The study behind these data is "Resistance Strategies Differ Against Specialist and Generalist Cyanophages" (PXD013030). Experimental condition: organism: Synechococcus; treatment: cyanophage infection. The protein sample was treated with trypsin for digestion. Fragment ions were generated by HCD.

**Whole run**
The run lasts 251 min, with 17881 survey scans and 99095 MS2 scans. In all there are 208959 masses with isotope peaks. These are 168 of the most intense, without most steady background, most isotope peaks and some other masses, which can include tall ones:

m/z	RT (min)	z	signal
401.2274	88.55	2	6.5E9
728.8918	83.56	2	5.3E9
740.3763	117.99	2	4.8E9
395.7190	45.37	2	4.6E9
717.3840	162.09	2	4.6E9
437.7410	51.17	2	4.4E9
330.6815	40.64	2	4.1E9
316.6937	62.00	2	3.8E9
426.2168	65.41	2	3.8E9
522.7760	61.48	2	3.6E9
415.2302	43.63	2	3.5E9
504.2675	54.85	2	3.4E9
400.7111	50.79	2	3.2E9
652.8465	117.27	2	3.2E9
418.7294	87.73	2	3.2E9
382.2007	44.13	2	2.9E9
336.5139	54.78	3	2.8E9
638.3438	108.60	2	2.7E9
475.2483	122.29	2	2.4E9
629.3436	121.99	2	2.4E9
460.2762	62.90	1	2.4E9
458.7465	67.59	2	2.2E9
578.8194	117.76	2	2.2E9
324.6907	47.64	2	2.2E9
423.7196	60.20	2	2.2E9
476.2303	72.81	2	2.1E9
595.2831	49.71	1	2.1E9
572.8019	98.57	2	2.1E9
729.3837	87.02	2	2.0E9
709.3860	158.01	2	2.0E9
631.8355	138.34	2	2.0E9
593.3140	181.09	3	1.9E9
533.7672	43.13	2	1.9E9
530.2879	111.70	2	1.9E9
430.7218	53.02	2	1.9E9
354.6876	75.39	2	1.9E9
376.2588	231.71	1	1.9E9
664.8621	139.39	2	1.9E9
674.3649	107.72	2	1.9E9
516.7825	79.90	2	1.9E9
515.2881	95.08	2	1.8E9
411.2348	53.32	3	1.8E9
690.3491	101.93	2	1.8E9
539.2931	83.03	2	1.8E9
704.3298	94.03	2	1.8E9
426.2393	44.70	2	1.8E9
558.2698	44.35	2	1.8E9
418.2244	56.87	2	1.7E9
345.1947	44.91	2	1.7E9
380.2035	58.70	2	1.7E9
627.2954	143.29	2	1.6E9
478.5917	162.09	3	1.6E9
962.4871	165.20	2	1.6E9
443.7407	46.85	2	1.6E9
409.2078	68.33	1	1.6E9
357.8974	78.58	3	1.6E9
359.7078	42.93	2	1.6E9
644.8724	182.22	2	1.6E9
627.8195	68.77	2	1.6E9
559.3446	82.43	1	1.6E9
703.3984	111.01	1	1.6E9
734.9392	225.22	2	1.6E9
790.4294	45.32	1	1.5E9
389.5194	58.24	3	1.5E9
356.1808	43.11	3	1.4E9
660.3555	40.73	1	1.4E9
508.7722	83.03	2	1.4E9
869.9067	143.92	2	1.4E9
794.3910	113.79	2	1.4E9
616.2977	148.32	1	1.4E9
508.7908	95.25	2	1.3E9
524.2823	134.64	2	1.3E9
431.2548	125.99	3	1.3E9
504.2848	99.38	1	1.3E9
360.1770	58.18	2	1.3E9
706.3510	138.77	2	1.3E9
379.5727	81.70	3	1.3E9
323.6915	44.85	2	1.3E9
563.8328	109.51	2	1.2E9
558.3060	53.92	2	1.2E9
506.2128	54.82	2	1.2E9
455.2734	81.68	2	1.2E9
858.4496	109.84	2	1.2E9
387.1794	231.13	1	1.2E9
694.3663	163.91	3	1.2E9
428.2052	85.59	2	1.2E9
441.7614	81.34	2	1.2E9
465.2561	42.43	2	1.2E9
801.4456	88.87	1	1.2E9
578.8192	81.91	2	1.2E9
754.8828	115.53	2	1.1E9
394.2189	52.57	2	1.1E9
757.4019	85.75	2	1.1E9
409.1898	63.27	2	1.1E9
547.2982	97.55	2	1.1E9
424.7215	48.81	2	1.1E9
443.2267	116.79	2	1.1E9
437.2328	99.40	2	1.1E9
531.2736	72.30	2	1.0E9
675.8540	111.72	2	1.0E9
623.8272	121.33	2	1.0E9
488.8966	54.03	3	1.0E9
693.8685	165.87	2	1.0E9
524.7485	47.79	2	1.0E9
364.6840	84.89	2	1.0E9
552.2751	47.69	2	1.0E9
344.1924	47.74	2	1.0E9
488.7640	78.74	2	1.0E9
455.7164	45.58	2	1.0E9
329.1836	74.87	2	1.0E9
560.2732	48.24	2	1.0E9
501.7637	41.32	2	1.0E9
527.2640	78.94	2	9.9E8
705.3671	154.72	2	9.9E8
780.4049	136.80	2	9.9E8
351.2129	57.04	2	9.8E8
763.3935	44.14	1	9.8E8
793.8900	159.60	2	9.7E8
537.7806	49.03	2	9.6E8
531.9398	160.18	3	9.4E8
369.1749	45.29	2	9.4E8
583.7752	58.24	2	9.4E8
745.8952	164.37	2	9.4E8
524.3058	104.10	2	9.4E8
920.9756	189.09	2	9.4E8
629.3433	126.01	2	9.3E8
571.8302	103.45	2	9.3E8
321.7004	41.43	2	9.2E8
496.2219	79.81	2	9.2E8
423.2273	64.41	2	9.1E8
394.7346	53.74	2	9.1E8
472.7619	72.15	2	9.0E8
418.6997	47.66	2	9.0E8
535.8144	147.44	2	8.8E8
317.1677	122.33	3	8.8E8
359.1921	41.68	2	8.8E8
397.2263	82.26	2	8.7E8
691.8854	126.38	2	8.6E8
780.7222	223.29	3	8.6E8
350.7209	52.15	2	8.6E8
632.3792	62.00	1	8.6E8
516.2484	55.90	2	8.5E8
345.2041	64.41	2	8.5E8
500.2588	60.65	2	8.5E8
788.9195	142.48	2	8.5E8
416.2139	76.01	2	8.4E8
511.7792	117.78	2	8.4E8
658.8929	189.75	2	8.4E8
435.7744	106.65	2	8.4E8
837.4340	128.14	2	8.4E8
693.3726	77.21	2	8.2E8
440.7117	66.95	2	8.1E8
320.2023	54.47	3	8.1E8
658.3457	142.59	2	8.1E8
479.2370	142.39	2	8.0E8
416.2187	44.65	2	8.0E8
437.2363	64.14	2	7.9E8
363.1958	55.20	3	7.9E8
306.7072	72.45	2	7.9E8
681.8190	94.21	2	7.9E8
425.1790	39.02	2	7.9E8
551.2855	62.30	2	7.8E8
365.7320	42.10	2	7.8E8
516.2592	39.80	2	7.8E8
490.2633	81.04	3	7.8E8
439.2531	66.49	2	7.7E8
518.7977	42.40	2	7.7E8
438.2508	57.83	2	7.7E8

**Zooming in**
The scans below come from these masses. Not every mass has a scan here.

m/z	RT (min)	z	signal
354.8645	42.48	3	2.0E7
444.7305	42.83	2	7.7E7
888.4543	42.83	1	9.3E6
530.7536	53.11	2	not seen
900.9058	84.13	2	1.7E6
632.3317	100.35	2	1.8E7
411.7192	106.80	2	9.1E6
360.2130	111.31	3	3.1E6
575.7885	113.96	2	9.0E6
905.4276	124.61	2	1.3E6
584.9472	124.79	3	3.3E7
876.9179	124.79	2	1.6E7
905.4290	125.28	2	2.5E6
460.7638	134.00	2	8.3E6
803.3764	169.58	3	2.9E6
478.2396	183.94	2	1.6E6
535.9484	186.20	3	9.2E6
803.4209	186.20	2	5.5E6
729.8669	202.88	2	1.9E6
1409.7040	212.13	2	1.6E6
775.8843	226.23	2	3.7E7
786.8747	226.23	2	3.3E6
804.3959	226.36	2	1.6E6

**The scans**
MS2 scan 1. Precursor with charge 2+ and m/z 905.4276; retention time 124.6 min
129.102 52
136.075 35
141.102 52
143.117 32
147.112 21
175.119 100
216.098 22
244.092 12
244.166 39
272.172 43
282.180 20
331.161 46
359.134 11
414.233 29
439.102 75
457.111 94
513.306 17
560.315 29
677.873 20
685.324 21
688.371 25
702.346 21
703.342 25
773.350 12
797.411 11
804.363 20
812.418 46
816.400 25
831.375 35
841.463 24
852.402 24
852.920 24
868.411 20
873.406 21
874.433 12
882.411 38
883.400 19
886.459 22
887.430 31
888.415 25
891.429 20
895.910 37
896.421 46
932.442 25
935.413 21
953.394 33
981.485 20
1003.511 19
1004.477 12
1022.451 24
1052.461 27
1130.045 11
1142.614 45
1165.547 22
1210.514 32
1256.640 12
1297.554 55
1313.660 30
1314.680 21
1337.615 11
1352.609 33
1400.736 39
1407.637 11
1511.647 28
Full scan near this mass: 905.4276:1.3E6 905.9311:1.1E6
Peptide candidates: unassigned

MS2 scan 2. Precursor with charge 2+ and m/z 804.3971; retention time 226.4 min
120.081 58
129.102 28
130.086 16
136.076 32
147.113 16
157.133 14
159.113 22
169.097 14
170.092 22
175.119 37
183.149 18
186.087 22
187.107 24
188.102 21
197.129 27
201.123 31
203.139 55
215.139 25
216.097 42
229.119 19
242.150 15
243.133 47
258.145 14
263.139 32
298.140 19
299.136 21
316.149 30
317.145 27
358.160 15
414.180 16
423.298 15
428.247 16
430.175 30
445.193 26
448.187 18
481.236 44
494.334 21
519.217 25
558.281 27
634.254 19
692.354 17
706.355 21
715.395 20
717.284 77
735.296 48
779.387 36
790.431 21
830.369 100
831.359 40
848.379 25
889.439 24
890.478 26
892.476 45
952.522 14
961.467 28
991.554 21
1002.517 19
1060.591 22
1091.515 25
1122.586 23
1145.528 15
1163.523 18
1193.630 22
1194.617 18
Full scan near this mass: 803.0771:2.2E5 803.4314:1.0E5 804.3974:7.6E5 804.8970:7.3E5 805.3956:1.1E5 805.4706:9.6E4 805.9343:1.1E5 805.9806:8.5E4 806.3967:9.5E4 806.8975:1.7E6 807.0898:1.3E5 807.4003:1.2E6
Peptide candidates: {"(+57.02)-SATMADTILSDLELA": "70%", "another sequence or form": "30%"}
Fragment ions:
a2 188.102
y2 203.139
b2 216.097
int(LSD-H2O) 298.140
b3-H2O 299.136
int(LSD) 316.149
b3 317.145
int(DLE) 358.160
b4-H2O 430.175
int(SDLE) 445.193
b4 448.187
b6 634.254
b7-H2O 717.284
b7 735.296
b8-H2O 830.369
b8 848.379
b9 961.467
b11 1163.523

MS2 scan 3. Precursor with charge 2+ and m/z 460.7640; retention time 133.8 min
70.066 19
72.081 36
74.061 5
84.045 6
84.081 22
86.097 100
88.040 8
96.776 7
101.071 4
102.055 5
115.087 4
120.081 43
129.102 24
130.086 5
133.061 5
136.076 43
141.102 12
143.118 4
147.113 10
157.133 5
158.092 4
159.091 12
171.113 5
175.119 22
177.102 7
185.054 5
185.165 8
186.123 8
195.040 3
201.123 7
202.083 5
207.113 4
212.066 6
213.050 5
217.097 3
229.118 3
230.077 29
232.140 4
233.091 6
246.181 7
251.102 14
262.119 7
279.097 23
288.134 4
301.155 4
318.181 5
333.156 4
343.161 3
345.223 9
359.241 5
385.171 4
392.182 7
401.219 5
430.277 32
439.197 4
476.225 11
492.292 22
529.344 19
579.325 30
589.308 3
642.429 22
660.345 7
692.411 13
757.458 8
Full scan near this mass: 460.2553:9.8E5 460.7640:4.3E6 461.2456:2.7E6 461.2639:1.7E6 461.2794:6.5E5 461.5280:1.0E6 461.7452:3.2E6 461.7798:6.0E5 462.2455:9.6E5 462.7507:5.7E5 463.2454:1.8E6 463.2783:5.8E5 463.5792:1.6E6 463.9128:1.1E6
Peptide candidates: {"YDLVAIAR": "99%"}
Fragment ions:
immonium V 72.081
immonium L/I 86.097
immonium D 88.040
immonium Y 136.076
int(VA-CO) 143.118
y1-NH3 158.092
int(VA) 171.113
y1 175.119
int(DL-CO) 201.123
int(DL) 229.118
a2 251.102
b2 279.097
y3 359.241
b3 392.182
y4 430.277
y5 529.344
y6 642.429
y7 757.458

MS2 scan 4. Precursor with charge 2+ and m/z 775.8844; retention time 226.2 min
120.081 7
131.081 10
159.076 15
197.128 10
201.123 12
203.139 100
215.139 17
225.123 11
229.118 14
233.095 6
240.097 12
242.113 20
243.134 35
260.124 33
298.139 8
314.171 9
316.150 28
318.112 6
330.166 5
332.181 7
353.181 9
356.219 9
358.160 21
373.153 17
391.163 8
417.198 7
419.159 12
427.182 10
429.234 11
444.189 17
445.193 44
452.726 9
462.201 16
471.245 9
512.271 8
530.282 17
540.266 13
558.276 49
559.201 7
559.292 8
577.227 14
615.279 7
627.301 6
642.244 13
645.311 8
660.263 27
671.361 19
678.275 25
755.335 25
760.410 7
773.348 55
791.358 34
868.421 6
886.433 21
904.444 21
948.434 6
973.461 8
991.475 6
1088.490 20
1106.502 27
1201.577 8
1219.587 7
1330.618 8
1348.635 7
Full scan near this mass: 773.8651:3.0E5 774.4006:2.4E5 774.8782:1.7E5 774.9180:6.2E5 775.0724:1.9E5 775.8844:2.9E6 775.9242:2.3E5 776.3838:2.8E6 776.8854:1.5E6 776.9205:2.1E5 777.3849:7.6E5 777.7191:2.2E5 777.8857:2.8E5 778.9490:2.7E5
Peptide candidates: {"SATMADTILSDLELA": "99%"}
Fragment ions:
a2 131.081
b2 159.076
int(TI-H2O) 197.128
int(LS) 201.123
y2 203.139
int(TI) 215.139
int(LE-H2O) 225.123
int(DL) 229.118
int(TM) 233.095
b3-H2O 242.113
int(LE) 243.134
b3 260.124
int(LSD-H2O) 298.139
y3-H2O 314.171
int(LSD) 316.150
int(MAD) 318.112
int(DTI) 330.166
y3 332.181
int(LEL) 356.219
int(DLE) 358.160
b4-H2O 373.153
b4 391.163
int(TMAD) 419.159
int(ILSD) 429.234
b5-H2O 444.189
int(SDLE) 445.193
b5 462.201
int(DLEL) 471.245
b6 577.227
b7-H2O 660.263
b7 678.275
y7 760.410
b8-H2O 773.348
b8 791.358
b9-H2O 886.433
b9 904.444
b10-H2O 973.461
b10 991.475
b11-H2O 1088.490
b11 1106.502
b12-H2O 1201.577
b12 1219.587
b13-H2O 1330.618
b13 1348.635

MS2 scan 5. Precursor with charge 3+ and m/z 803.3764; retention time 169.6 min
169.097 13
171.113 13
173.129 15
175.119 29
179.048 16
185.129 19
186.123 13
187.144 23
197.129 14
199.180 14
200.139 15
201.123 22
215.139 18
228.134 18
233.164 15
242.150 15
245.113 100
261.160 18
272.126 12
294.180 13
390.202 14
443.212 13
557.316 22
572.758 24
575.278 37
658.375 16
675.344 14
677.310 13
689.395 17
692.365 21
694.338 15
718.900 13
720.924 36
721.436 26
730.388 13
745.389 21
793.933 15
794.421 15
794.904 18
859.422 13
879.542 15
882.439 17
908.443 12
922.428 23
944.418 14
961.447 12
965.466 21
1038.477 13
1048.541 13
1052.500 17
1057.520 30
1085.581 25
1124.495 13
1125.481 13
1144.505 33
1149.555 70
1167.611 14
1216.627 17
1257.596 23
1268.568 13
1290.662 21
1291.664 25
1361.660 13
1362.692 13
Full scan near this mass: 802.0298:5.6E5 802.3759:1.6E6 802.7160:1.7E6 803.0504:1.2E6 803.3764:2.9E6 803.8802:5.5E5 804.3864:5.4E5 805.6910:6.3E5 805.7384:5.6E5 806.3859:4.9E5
Peptide candidates: unassigned

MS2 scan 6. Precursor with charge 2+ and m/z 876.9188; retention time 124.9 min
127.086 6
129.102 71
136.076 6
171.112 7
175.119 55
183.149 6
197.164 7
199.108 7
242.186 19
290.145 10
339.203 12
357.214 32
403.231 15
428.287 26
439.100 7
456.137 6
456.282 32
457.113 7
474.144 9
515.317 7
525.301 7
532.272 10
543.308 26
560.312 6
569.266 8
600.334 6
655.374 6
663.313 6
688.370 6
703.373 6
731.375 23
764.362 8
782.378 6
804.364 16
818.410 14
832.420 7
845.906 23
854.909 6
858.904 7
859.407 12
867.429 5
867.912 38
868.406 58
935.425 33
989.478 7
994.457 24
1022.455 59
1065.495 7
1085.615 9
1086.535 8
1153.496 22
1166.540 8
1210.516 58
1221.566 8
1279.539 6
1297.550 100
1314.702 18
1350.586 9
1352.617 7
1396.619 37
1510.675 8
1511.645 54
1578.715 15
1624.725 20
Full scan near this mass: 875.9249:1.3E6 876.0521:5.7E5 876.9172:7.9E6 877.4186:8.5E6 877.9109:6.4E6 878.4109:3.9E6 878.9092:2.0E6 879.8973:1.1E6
Peptide candidates: {"KLDVSGMSGNTMEIDR": "99%"}
Fragment ions:
y1 175.119
b2 242.186
y2 290.145
b3-H2O 339.203
b3 357.214
y3 403.231
a4 428.287
b4 456.282
a5 515.317
b5-H2O 525.301
y4 532.272
b5 543.308
b6 600.334
y5 663.313
b7 731.375
y6 764.362
b8 818.410
precursor-H2O++ 867.912
precursor-NH3++ 868.406
y8 935.425
b10 989.478
y9 1022.455
y10 1153.496
y11 1210.516
b12 1221.566
y12-H2O 1279.539
y12 1297.550
y13 1396.619
y14 1511.645
b15 1578.715
y15 1624.725
Further peaks fit a co-eluting peptide: FPSASDM(+15.99)ESVQGSIQR, 2+, precursor 877.90. Ions: y5 560.312, y6 688.370, y12 1352.617, y14 1510.675

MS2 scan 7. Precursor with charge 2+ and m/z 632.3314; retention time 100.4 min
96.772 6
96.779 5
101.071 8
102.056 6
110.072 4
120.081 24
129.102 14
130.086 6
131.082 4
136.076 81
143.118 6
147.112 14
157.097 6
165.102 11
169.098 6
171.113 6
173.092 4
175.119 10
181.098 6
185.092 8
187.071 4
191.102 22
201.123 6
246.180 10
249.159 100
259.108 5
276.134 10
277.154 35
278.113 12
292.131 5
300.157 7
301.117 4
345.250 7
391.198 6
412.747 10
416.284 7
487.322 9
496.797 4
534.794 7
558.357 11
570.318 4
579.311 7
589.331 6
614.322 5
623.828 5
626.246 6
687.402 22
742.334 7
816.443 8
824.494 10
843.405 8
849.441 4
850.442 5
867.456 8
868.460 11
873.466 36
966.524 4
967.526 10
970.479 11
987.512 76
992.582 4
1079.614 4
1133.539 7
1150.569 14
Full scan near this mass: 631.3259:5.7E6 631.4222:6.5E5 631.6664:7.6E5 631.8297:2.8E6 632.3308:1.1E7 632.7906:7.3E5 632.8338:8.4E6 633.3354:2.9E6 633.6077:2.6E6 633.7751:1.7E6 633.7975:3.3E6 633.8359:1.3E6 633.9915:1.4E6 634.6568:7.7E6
Peptide candidates: {"IYNGEEAAAVVK": "99%"}
Fragment ions:
immonium E 102.056
y1-H2O 129.102
y1-NH3 130.086
immonium Y 136.076
int(AV-CO) 143.118
y1 147.112
int(AV) 171.113
int(GE) 187.071
y2 246.180
a2 249.159
b2 277.154
int(YN) 278.113
y3 345.250
b3 391.198
y4 416.284
y5 487.322
y6 558.357
y7 687.402
y8 816.443
y9 873.466
y10-NH3 970.479
y10 987.512
y11-NH3 1133.539
y11 1150.569

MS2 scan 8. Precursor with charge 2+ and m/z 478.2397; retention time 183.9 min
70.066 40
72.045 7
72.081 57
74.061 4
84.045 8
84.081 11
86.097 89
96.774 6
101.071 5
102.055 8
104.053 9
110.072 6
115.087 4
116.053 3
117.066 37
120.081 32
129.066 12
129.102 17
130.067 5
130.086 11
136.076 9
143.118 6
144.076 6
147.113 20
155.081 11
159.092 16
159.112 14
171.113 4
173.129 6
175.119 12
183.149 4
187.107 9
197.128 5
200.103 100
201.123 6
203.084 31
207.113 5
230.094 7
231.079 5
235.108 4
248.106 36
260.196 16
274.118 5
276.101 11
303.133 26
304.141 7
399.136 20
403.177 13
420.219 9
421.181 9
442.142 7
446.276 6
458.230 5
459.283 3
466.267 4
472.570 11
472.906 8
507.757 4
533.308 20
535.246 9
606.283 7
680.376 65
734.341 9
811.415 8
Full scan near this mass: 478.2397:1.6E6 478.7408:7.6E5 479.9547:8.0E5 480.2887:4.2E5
Peptide candidates: {"(+57.02)-SMFSWLK": "85%", "another sequence or form": "15%"}
Fragment ions:
immonium K-NH3 84.081
immonium L/I 86.097
immonium M 104.053
a1 117.066
immonium F 120.081
y1-H2O 129.102
y1-NH3 130.086
y1 147.113
immonium W 159.092
a2 248.106
y2 260.196
b2 276.101
y3 446.276
y4 533.308
y5 680.376
y6 811.415

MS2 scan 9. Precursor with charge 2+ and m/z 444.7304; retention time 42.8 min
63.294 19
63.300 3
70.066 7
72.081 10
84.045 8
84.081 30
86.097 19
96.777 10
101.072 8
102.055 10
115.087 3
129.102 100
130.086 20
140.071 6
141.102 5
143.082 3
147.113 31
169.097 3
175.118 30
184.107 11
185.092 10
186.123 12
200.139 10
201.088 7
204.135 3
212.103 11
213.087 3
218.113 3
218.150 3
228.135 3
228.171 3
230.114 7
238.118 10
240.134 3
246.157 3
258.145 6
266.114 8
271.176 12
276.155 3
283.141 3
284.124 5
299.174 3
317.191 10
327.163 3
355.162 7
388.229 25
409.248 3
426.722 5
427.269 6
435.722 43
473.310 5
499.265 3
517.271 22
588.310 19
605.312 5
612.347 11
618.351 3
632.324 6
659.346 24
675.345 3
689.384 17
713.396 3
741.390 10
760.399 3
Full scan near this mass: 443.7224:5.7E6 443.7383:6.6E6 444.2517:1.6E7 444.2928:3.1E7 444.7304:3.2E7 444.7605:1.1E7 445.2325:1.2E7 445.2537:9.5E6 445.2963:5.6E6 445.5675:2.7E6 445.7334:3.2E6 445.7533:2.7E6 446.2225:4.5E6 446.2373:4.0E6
Peptide candidates: {"QTAAEAAAR": "99%"}
Fragment ions:
immonium E-H2O 84.045
a1 101.072
immonium E 102.055
y1 175.118
b2-H2O 212.103
b2-NH3 213.087
b2 230.114
y2 246.157
b3-H2O 283.141
b3-NH3 284.124
y3 317.191
b4-NH3 355.162
y4 388.229
precursor-H2O++ 435.722
y5-H2O 499.265
y5 517.271
y6 588.310
y7 659.346
y8 760.399

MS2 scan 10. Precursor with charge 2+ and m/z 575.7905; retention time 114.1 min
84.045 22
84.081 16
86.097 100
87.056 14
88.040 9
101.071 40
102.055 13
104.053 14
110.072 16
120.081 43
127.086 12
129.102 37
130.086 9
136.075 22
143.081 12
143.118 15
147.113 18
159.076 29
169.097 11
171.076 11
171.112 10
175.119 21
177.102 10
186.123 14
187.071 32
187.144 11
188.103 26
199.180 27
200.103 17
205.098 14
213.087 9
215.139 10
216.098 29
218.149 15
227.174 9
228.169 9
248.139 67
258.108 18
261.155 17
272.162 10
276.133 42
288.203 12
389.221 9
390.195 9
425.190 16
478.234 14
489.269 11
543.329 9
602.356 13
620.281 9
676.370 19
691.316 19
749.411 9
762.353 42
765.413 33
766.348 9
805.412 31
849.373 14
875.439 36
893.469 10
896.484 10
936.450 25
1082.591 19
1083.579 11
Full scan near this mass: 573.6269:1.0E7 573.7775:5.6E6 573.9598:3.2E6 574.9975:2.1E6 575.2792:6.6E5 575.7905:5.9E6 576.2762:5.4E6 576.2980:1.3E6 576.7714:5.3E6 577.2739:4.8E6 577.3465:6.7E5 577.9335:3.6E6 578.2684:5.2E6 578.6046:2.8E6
Peptide candidates: {"(+57.02)-AFIAAADVC(+57.02)R": "35%", "another sequence or form": "65%"}
Fragment ions:
immonium L/I 86.097
immonium D 88.040
a1 101.071
immonium F 120.081
y1 175.119
a2 248.139
int(AAD) 258.108
b2 276.133
b3 389.221
y5 620.281
y6 691.316
y7 762.353
y8 875.439

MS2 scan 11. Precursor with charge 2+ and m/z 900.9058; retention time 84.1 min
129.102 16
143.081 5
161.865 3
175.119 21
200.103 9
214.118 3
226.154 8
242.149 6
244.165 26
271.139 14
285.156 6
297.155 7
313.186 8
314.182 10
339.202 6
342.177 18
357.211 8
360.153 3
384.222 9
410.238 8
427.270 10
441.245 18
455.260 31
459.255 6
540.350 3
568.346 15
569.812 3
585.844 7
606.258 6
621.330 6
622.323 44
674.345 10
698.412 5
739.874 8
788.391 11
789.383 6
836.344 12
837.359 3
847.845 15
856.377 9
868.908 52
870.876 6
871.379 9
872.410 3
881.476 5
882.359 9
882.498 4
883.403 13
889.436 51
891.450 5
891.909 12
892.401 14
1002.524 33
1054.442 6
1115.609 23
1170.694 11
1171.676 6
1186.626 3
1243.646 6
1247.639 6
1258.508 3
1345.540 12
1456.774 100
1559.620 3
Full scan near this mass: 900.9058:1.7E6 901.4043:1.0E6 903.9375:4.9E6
Peptide candidates: {"KLDVSGM(+15.99)SGNTM(+31.99)EIDR": "40%", "another sequence or form": "60%"}
Fragment ions:
y1 175.119
b3-H2O 339.202
b3 357.211
precursor-CH4SO++ 868.908
precursor-H2O++ 891.909
precursor-NH3++ 892.401
y9 1054.442
y11 1258.508
y12 1345.540
y14 1559.620

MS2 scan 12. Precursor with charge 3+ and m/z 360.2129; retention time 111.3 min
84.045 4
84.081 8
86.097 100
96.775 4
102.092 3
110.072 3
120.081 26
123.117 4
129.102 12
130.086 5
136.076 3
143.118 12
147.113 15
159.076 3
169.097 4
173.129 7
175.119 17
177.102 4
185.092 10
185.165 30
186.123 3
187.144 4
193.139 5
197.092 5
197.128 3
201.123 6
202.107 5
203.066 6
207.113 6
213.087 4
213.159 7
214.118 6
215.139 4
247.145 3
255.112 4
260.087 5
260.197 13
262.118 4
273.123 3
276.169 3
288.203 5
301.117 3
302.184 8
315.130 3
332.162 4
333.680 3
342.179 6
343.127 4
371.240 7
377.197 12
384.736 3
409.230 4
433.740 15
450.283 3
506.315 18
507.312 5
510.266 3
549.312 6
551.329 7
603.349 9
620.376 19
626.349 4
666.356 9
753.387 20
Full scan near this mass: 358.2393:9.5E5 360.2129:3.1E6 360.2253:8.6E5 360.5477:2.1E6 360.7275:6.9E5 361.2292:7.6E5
Peptide candidates: {"LVLSDTFKR": "99%"}
Fragment ions:
immonium K-NH3 84.081
immonium L/I 86.097
immonium F 120.081
int(LS-CO) 173.129
y1 175.119
a2 185.165
int(LS) 201.123
int(SD) 203.066
b2 213.159
y4++ 276.169
y5++ 333.680
y6++ 377.197
y7++ 433.740
y3 450.283
y4 551.329
y5 666.356
y6 753.387

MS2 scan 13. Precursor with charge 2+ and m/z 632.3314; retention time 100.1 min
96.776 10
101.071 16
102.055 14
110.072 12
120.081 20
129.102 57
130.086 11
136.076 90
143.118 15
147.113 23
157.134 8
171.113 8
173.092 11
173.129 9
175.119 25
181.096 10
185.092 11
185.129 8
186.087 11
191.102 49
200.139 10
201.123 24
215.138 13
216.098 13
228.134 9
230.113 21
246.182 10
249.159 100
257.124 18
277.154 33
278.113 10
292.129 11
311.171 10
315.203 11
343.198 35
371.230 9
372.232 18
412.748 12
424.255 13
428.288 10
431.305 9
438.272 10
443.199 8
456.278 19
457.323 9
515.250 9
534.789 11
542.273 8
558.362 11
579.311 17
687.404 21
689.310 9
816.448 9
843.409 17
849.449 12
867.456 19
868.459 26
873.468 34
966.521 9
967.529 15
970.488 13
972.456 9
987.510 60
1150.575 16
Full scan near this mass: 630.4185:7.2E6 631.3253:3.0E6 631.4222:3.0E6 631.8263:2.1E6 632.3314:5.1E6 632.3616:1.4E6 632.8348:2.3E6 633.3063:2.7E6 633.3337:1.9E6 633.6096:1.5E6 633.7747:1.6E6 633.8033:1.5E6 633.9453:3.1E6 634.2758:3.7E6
Same precursor as scan 7 and at about the same time. The peaks in common include scan 7's y1, y2, y6, y7, y8, y9, y10 and y11.
Peptide candidates: {"IYNGEEAAAVVK": "99%"}
Fragment ions:
immonium E 102.055
y1-H2O 129.102
y1-NH3 130.086
immonium Y 136.076
y1 147.113
y2 246.182
a2 249.159
b2 277.154
y6 558.362
y7 687.404
y8 816.448
y9 873.468
y10-NH3 970.488
y10 987.510
y11 1150.575

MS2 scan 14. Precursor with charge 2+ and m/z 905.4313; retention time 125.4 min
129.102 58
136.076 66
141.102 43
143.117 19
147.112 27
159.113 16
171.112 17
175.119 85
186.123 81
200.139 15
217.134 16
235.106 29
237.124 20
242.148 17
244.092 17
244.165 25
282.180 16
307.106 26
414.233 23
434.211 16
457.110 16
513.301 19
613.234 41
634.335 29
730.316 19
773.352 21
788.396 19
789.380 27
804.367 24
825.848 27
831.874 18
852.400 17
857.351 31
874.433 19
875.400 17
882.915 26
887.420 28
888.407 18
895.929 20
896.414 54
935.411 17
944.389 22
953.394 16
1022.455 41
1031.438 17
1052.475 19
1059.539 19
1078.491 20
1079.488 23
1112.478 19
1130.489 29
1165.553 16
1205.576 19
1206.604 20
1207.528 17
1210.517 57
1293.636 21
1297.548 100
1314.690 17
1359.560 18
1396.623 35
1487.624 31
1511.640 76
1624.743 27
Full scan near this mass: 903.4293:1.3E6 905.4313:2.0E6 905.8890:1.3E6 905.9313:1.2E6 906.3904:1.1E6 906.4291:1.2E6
Against scan 6, the neutral mass is about 57.02 Da heavier. Shared peaks include that scan's y1, y8, y9, y11, y12, y13, y14 and y15. Shifted by that mass: that scan's b3 to 414.233, b4 to 513.301, b7 to 788.396.
Peptide candidates: {"K(+57.02)LDVSGMSGNTMEIDR": "75%", "(+57.02)-KLDVSGMSGNTMEIDR": "10%", "another sequence or form": "15%"}
These differ only in where the modification sits.
Fragment ions, assuming the first:
y1 175.119
b2-NH3 282.180
b3 414.233
b4 513.301
b7 788.396
precursor-H2O++ 896.414
y8 935.411
y9 1022.455
y11 1210.517
y12 1297.548
y13 1396.623
y14 1511.640
y15 1624.743

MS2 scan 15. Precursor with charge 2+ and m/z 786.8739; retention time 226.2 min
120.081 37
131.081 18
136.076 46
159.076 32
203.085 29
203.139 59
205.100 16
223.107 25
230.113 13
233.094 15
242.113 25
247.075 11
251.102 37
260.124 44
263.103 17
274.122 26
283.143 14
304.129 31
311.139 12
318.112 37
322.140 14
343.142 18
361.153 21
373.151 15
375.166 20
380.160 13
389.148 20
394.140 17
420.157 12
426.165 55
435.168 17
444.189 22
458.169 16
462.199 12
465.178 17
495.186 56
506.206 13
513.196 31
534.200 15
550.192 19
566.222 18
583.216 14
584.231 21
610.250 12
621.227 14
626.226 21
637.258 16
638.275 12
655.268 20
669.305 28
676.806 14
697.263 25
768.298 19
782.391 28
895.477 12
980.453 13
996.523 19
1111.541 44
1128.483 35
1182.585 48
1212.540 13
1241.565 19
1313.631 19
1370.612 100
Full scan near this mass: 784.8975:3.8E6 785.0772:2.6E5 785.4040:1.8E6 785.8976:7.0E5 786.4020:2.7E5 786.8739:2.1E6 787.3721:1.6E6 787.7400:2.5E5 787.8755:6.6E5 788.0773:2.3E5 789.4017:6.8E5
Peptide candidates: not identified

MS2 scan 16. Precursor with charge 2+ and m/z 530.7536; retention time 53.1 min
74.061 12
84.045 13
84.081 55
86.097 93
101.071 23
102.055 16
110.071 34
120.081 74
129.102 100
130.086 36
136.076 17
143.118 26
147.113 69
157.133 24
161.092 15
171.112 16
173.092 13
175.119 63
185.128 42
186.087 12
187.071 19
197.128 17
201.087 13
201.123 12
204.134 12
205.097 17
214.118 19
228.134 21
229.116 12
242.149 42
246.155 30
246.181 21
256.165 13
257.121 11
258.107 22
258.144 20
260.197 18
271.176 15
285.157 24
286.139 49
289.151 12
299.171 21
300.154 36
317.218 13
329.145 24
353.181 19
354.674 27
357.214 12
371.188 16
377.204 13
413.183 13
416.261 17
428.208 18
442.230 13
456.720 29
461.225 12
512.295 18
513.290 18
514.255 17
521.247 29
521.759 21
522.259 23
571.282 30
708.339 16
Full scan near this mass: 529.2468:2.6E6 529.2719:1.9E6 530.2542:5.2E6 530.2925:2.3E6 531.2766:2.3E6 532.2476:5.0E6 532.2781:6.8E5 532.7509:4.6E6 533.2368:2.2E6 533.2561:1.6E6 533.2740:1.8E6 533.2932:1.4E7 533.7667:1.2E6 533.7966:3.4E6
Peptide candidates: {"FGFHGHTEK at M+1": "99%"}
Fragment ions:
immonium T 74.061
immonium E-H2O 84.045
immonium K-NH3 84.081
immonium E 102.055
immonium H 110.071
immonium F 120.081
y1-H2O 129.102
y1-NH3 130.086
y1 147.113
b2 205.097
y2-H2O 258.144
y6++ 354.674
y3 377.204
y7++ 428.208
y8++ 456.720
precursor-H2O++ 521.247
y5 571.282
y6 708.339

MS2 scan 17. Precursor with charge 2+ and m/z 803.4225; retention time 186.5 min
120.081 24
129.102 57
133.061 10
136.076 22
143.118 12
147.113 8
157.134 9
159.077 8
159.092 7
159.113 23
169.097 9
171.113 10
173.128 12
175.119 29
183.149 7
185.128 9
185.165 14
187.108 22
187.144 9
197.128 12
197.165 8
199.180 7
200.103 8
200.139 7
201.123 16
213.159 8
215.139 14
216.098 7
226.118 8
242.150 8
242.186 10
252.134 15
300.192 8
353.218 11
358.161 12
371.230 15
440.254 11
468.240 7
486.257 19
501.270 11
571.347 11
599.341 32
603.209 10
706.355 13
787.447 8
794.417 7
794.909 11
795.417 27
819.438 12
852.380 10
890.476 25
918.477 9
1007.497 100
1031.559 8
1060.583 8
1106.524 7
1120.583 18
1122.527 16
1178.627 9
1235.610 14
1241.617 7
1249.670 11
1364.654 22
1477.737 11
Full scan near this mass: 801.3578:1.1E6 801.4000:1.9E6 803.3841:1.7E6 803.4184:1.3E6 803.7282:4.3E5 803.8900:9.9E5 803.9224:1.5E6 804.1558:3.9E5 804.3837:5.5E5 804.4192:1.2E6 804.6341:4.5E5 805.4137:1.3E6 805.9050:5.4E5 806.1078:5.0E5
Peptide candidates: {"KLEDLPDAAMAYLR": "99%"}
Fragment ions:
immonium Y 136.076
y1 175.119
b2 242.186
b3-H2O 353.218
int(LED) 358.161
b3 371.230
b4 486.257
a5 571.347
b5 599.341
precursor-H2O++ 794.417
precursor-NH3++ 794.909
y7 795.417
y9 1007.497
y10 1120.583
y11 1235.610
y12 1364.654
y13 1477.737

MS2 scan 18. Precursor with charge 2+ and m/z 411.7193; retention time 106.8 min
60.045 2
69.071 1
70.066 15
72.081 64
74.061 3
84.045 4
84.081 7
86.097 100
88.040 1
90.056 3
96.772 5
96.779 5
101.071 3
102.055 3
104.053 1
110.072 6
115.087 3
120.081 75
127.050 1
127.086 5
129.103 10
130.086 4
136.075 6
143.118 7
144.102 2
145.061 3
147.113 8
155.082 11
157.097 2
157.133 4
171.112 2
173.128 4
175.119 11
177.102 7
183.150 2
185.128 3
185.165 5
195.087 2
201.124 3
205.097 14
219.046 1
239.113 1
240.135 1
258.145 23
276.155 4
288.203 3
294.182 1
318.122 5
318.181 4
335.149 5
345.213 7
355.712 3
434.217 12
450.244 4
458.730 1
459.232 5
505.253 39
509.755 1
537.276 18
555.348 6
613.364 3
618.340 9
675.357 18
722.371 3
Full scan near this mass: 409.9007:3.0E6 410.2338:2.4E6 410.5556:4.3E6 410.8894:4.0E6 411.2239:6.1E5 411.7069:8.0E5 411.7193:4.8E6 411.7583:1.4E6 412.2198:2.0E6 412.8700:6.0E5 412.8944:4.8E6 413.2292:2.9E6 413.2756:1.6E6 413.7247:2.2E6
Peptide candidates: {"FGIAVC(+57.02)R": "99%"}
Fragment ions:
immonium V 72.081
immonium L/I 86.097
immonium F 120.081
int(GI-CO) 143.118
int(IA-CO) 157.133
int(GI) 171.112
y1 175.119
a2 177.102
int(IA) 185.128
b2 205.097
y2-NH3 318.122
b3 318.181
y2 335.149
y3 434.217
y4 505.253
y5 618.340
y6 675.357

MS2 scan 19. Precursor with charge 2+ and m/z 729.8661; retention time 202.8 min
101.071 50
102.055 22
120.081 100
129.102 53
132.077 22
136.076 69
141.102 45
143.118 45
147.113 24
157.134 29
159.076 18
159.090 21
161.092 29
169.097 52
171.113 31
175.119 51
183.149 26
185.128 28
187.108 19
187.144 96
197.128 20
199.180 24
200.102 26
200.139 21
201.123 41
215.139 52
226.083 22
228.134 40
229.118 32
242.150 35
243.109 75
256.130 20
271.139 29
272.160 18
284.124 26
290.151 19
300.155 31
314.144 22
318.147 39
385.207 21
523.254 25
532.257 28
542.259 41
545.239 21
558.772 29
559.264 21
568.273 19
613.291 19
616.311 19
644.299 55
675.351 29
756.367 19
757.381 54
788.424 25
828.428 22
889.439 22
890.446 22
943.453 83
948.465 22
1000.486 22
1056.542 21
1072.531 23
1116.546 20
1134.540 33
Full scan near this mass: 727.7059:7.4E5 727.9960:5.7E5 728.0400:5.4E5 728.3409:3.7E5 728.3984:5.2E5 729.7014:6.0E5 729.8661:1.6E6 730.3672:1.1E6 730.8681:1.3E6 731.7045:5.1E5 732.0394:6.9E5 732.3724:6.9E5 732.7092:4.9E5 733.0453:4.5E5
Peptide candidates: {"LGVDC(+57.02)VIADINQAA": "99%"}
Fragment ions:
immonium Q 101.071
a2 143.118
y2 161.092
b2 171.113
y3-H2O 271.139
b4 385.207
b5 545.239
y6-H2O 613.291
a6 616.311
b6 644.299
b8 828.428
b9 943.453
b10 1056.542

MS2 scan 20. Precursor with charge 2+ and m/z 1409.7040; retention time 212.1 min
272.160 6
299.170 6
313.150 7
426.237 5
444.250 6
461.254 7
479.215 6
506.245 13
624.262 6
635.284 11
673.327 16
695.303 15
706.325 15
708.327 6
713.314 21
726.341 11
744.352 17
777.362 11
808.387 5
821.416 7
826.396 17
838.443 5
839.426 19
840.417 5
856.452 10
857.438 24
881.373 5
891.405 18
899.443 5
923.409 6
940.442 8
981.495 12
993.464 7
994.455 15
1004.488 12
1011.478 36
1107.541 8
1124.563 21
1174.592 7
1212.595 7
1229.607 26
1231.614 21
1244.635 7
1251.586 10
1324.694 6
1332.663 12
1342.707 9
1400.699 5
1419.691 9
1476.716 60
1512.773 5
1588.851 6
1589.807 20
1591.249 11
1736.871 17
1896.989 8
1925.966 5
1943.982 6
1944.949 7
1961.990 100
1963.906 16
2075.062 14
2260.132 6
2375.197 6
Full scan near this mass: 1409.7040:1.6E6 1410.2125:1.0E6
Peptide candidates: {"TASALN(+0.98)GQLPQFIGSTGGLLNAAETEEK": "98%"}
Fragment ions:
int(SAL) 272.160
int(GQL) 299.170
b4-H2O 313.150
b5-H2O 426.237
b5 444.250
y4 506.245
y5 635.284
y6 706.325
b8-H2O 726.341
b8 744.352
y7 777.362
b9-H2O 839.426
b9-NH3 840.417
b9 857.438
y8 891.405
y19++ 981.495
y9 1004.488
y11 1174.592
b12-NH3 1212.595
b12 1229.607
y12 1231.614
y24++ 1244.635
b13-H2O 1324.694
y13 1332.663
b13 1342.707
precursor-H2O++ 1400.699
y14 1419.691
y15 1476.716
y16 1589.807
y17 1736.871
y19-H2O 1943.982
y19-NH3 1944.949
y19 1961.990
y20 2075.062
y22 2260.132
y23 2375.197

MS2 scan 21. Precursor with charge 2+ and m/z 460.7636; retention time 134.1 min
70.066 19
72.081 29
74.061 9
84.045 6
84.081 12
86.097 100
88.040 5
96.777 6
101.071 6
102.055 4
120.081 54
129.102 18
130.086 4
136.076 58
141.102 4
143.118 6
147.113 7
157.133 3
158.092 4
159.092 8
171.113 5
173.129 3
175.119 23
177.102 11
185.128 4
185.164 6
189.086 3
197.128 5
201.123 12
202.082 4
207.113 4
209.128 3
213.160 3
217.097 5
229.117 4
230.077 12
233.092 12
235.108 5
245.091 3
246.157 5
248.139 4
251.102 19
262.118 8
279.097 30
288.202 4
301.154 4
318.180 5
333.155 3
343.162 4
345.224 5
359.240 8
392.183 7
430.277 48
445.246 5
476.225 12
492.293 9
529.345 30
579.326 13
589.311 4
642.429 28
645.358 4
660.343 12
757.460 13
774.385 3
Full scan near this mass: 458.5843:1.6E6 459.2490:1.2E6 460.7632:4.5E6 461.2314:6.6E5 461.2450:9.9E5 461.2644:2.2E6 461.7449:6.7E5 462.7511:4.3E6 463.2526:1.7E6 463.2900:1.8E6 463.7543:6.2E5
Same precursor as scan 3 and at about the same time. Recurring here: that scan's b2, b3, y1, y3, y4, y5, y6 and y7.
Peptide candidates: {"YDLVAIAR": "99%"}
Fragment ions:
immonium V 72.081
immonium L/I 86.097
immonium D 88.040
immonium Y 136.076
int(VA-CO) 143.118
int(AI-CO) 157.133
y1-NH3 158.092
int(VA) 171.113
y1 175.119
int(AI) 185.128
int(LV-CO) 185.164
int(DL-CO) 201.123
int(LV) 213.160
int(DL) 229.117
y2 246.157
a2 251.102
b2 279.097
y3 359.240
b3 392.183
y4 430.277
y5 529.345
y6 642.429
y7 757.460

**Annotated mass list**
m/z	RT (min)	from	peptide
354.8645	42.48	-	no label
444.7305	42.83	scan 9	QTAAEAAAR
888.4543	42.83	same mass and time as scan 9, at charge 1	QTAAEAAAR
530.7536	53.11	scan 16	FGFHGHTEK at M+1
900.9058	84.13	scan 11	KLDVSGM(+15.99)SGNTM(+31.99)EIDR (only a guess)
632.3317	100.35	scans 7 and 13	IYNGEEAAAVVK
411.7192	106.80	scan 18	FGIAVC(+57.02)R
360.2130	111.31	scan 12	LVLSDTFKR
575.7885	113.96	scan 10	(+57.02)-AFIAAADVC(+57.02)R (only a guess)
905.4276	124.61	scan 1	no label
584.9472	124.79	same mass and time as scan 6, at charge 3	KLDVSGMSGNTMEIDR
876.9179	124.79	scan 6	KLDVSGMSGNTMEIDR
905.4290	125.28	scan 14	K(+57.02)LDVSGMSGNTMEIDR (site uncertain)
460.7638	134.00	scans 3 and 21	YDLVAIAR
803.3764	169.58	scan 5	no label
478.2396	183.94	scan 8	(+57.02)-SMFSWLK
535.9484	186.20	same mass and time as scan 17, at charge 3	KLEDLPDAAMAYLR
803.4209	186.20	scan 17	KLEDLPDAAMAYLR
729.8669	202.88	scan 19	LGVDC(+57.02)VIADINQAA
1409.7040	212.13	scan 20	TASALN(+0.98)GQLPQFIGSTGGLLNAAETEEK
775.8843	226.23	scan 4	SATMADTILSDLELA
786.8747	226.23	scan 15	no label
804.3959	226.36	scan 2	(+57.02)-SATMADTILSDLELA (uncertain)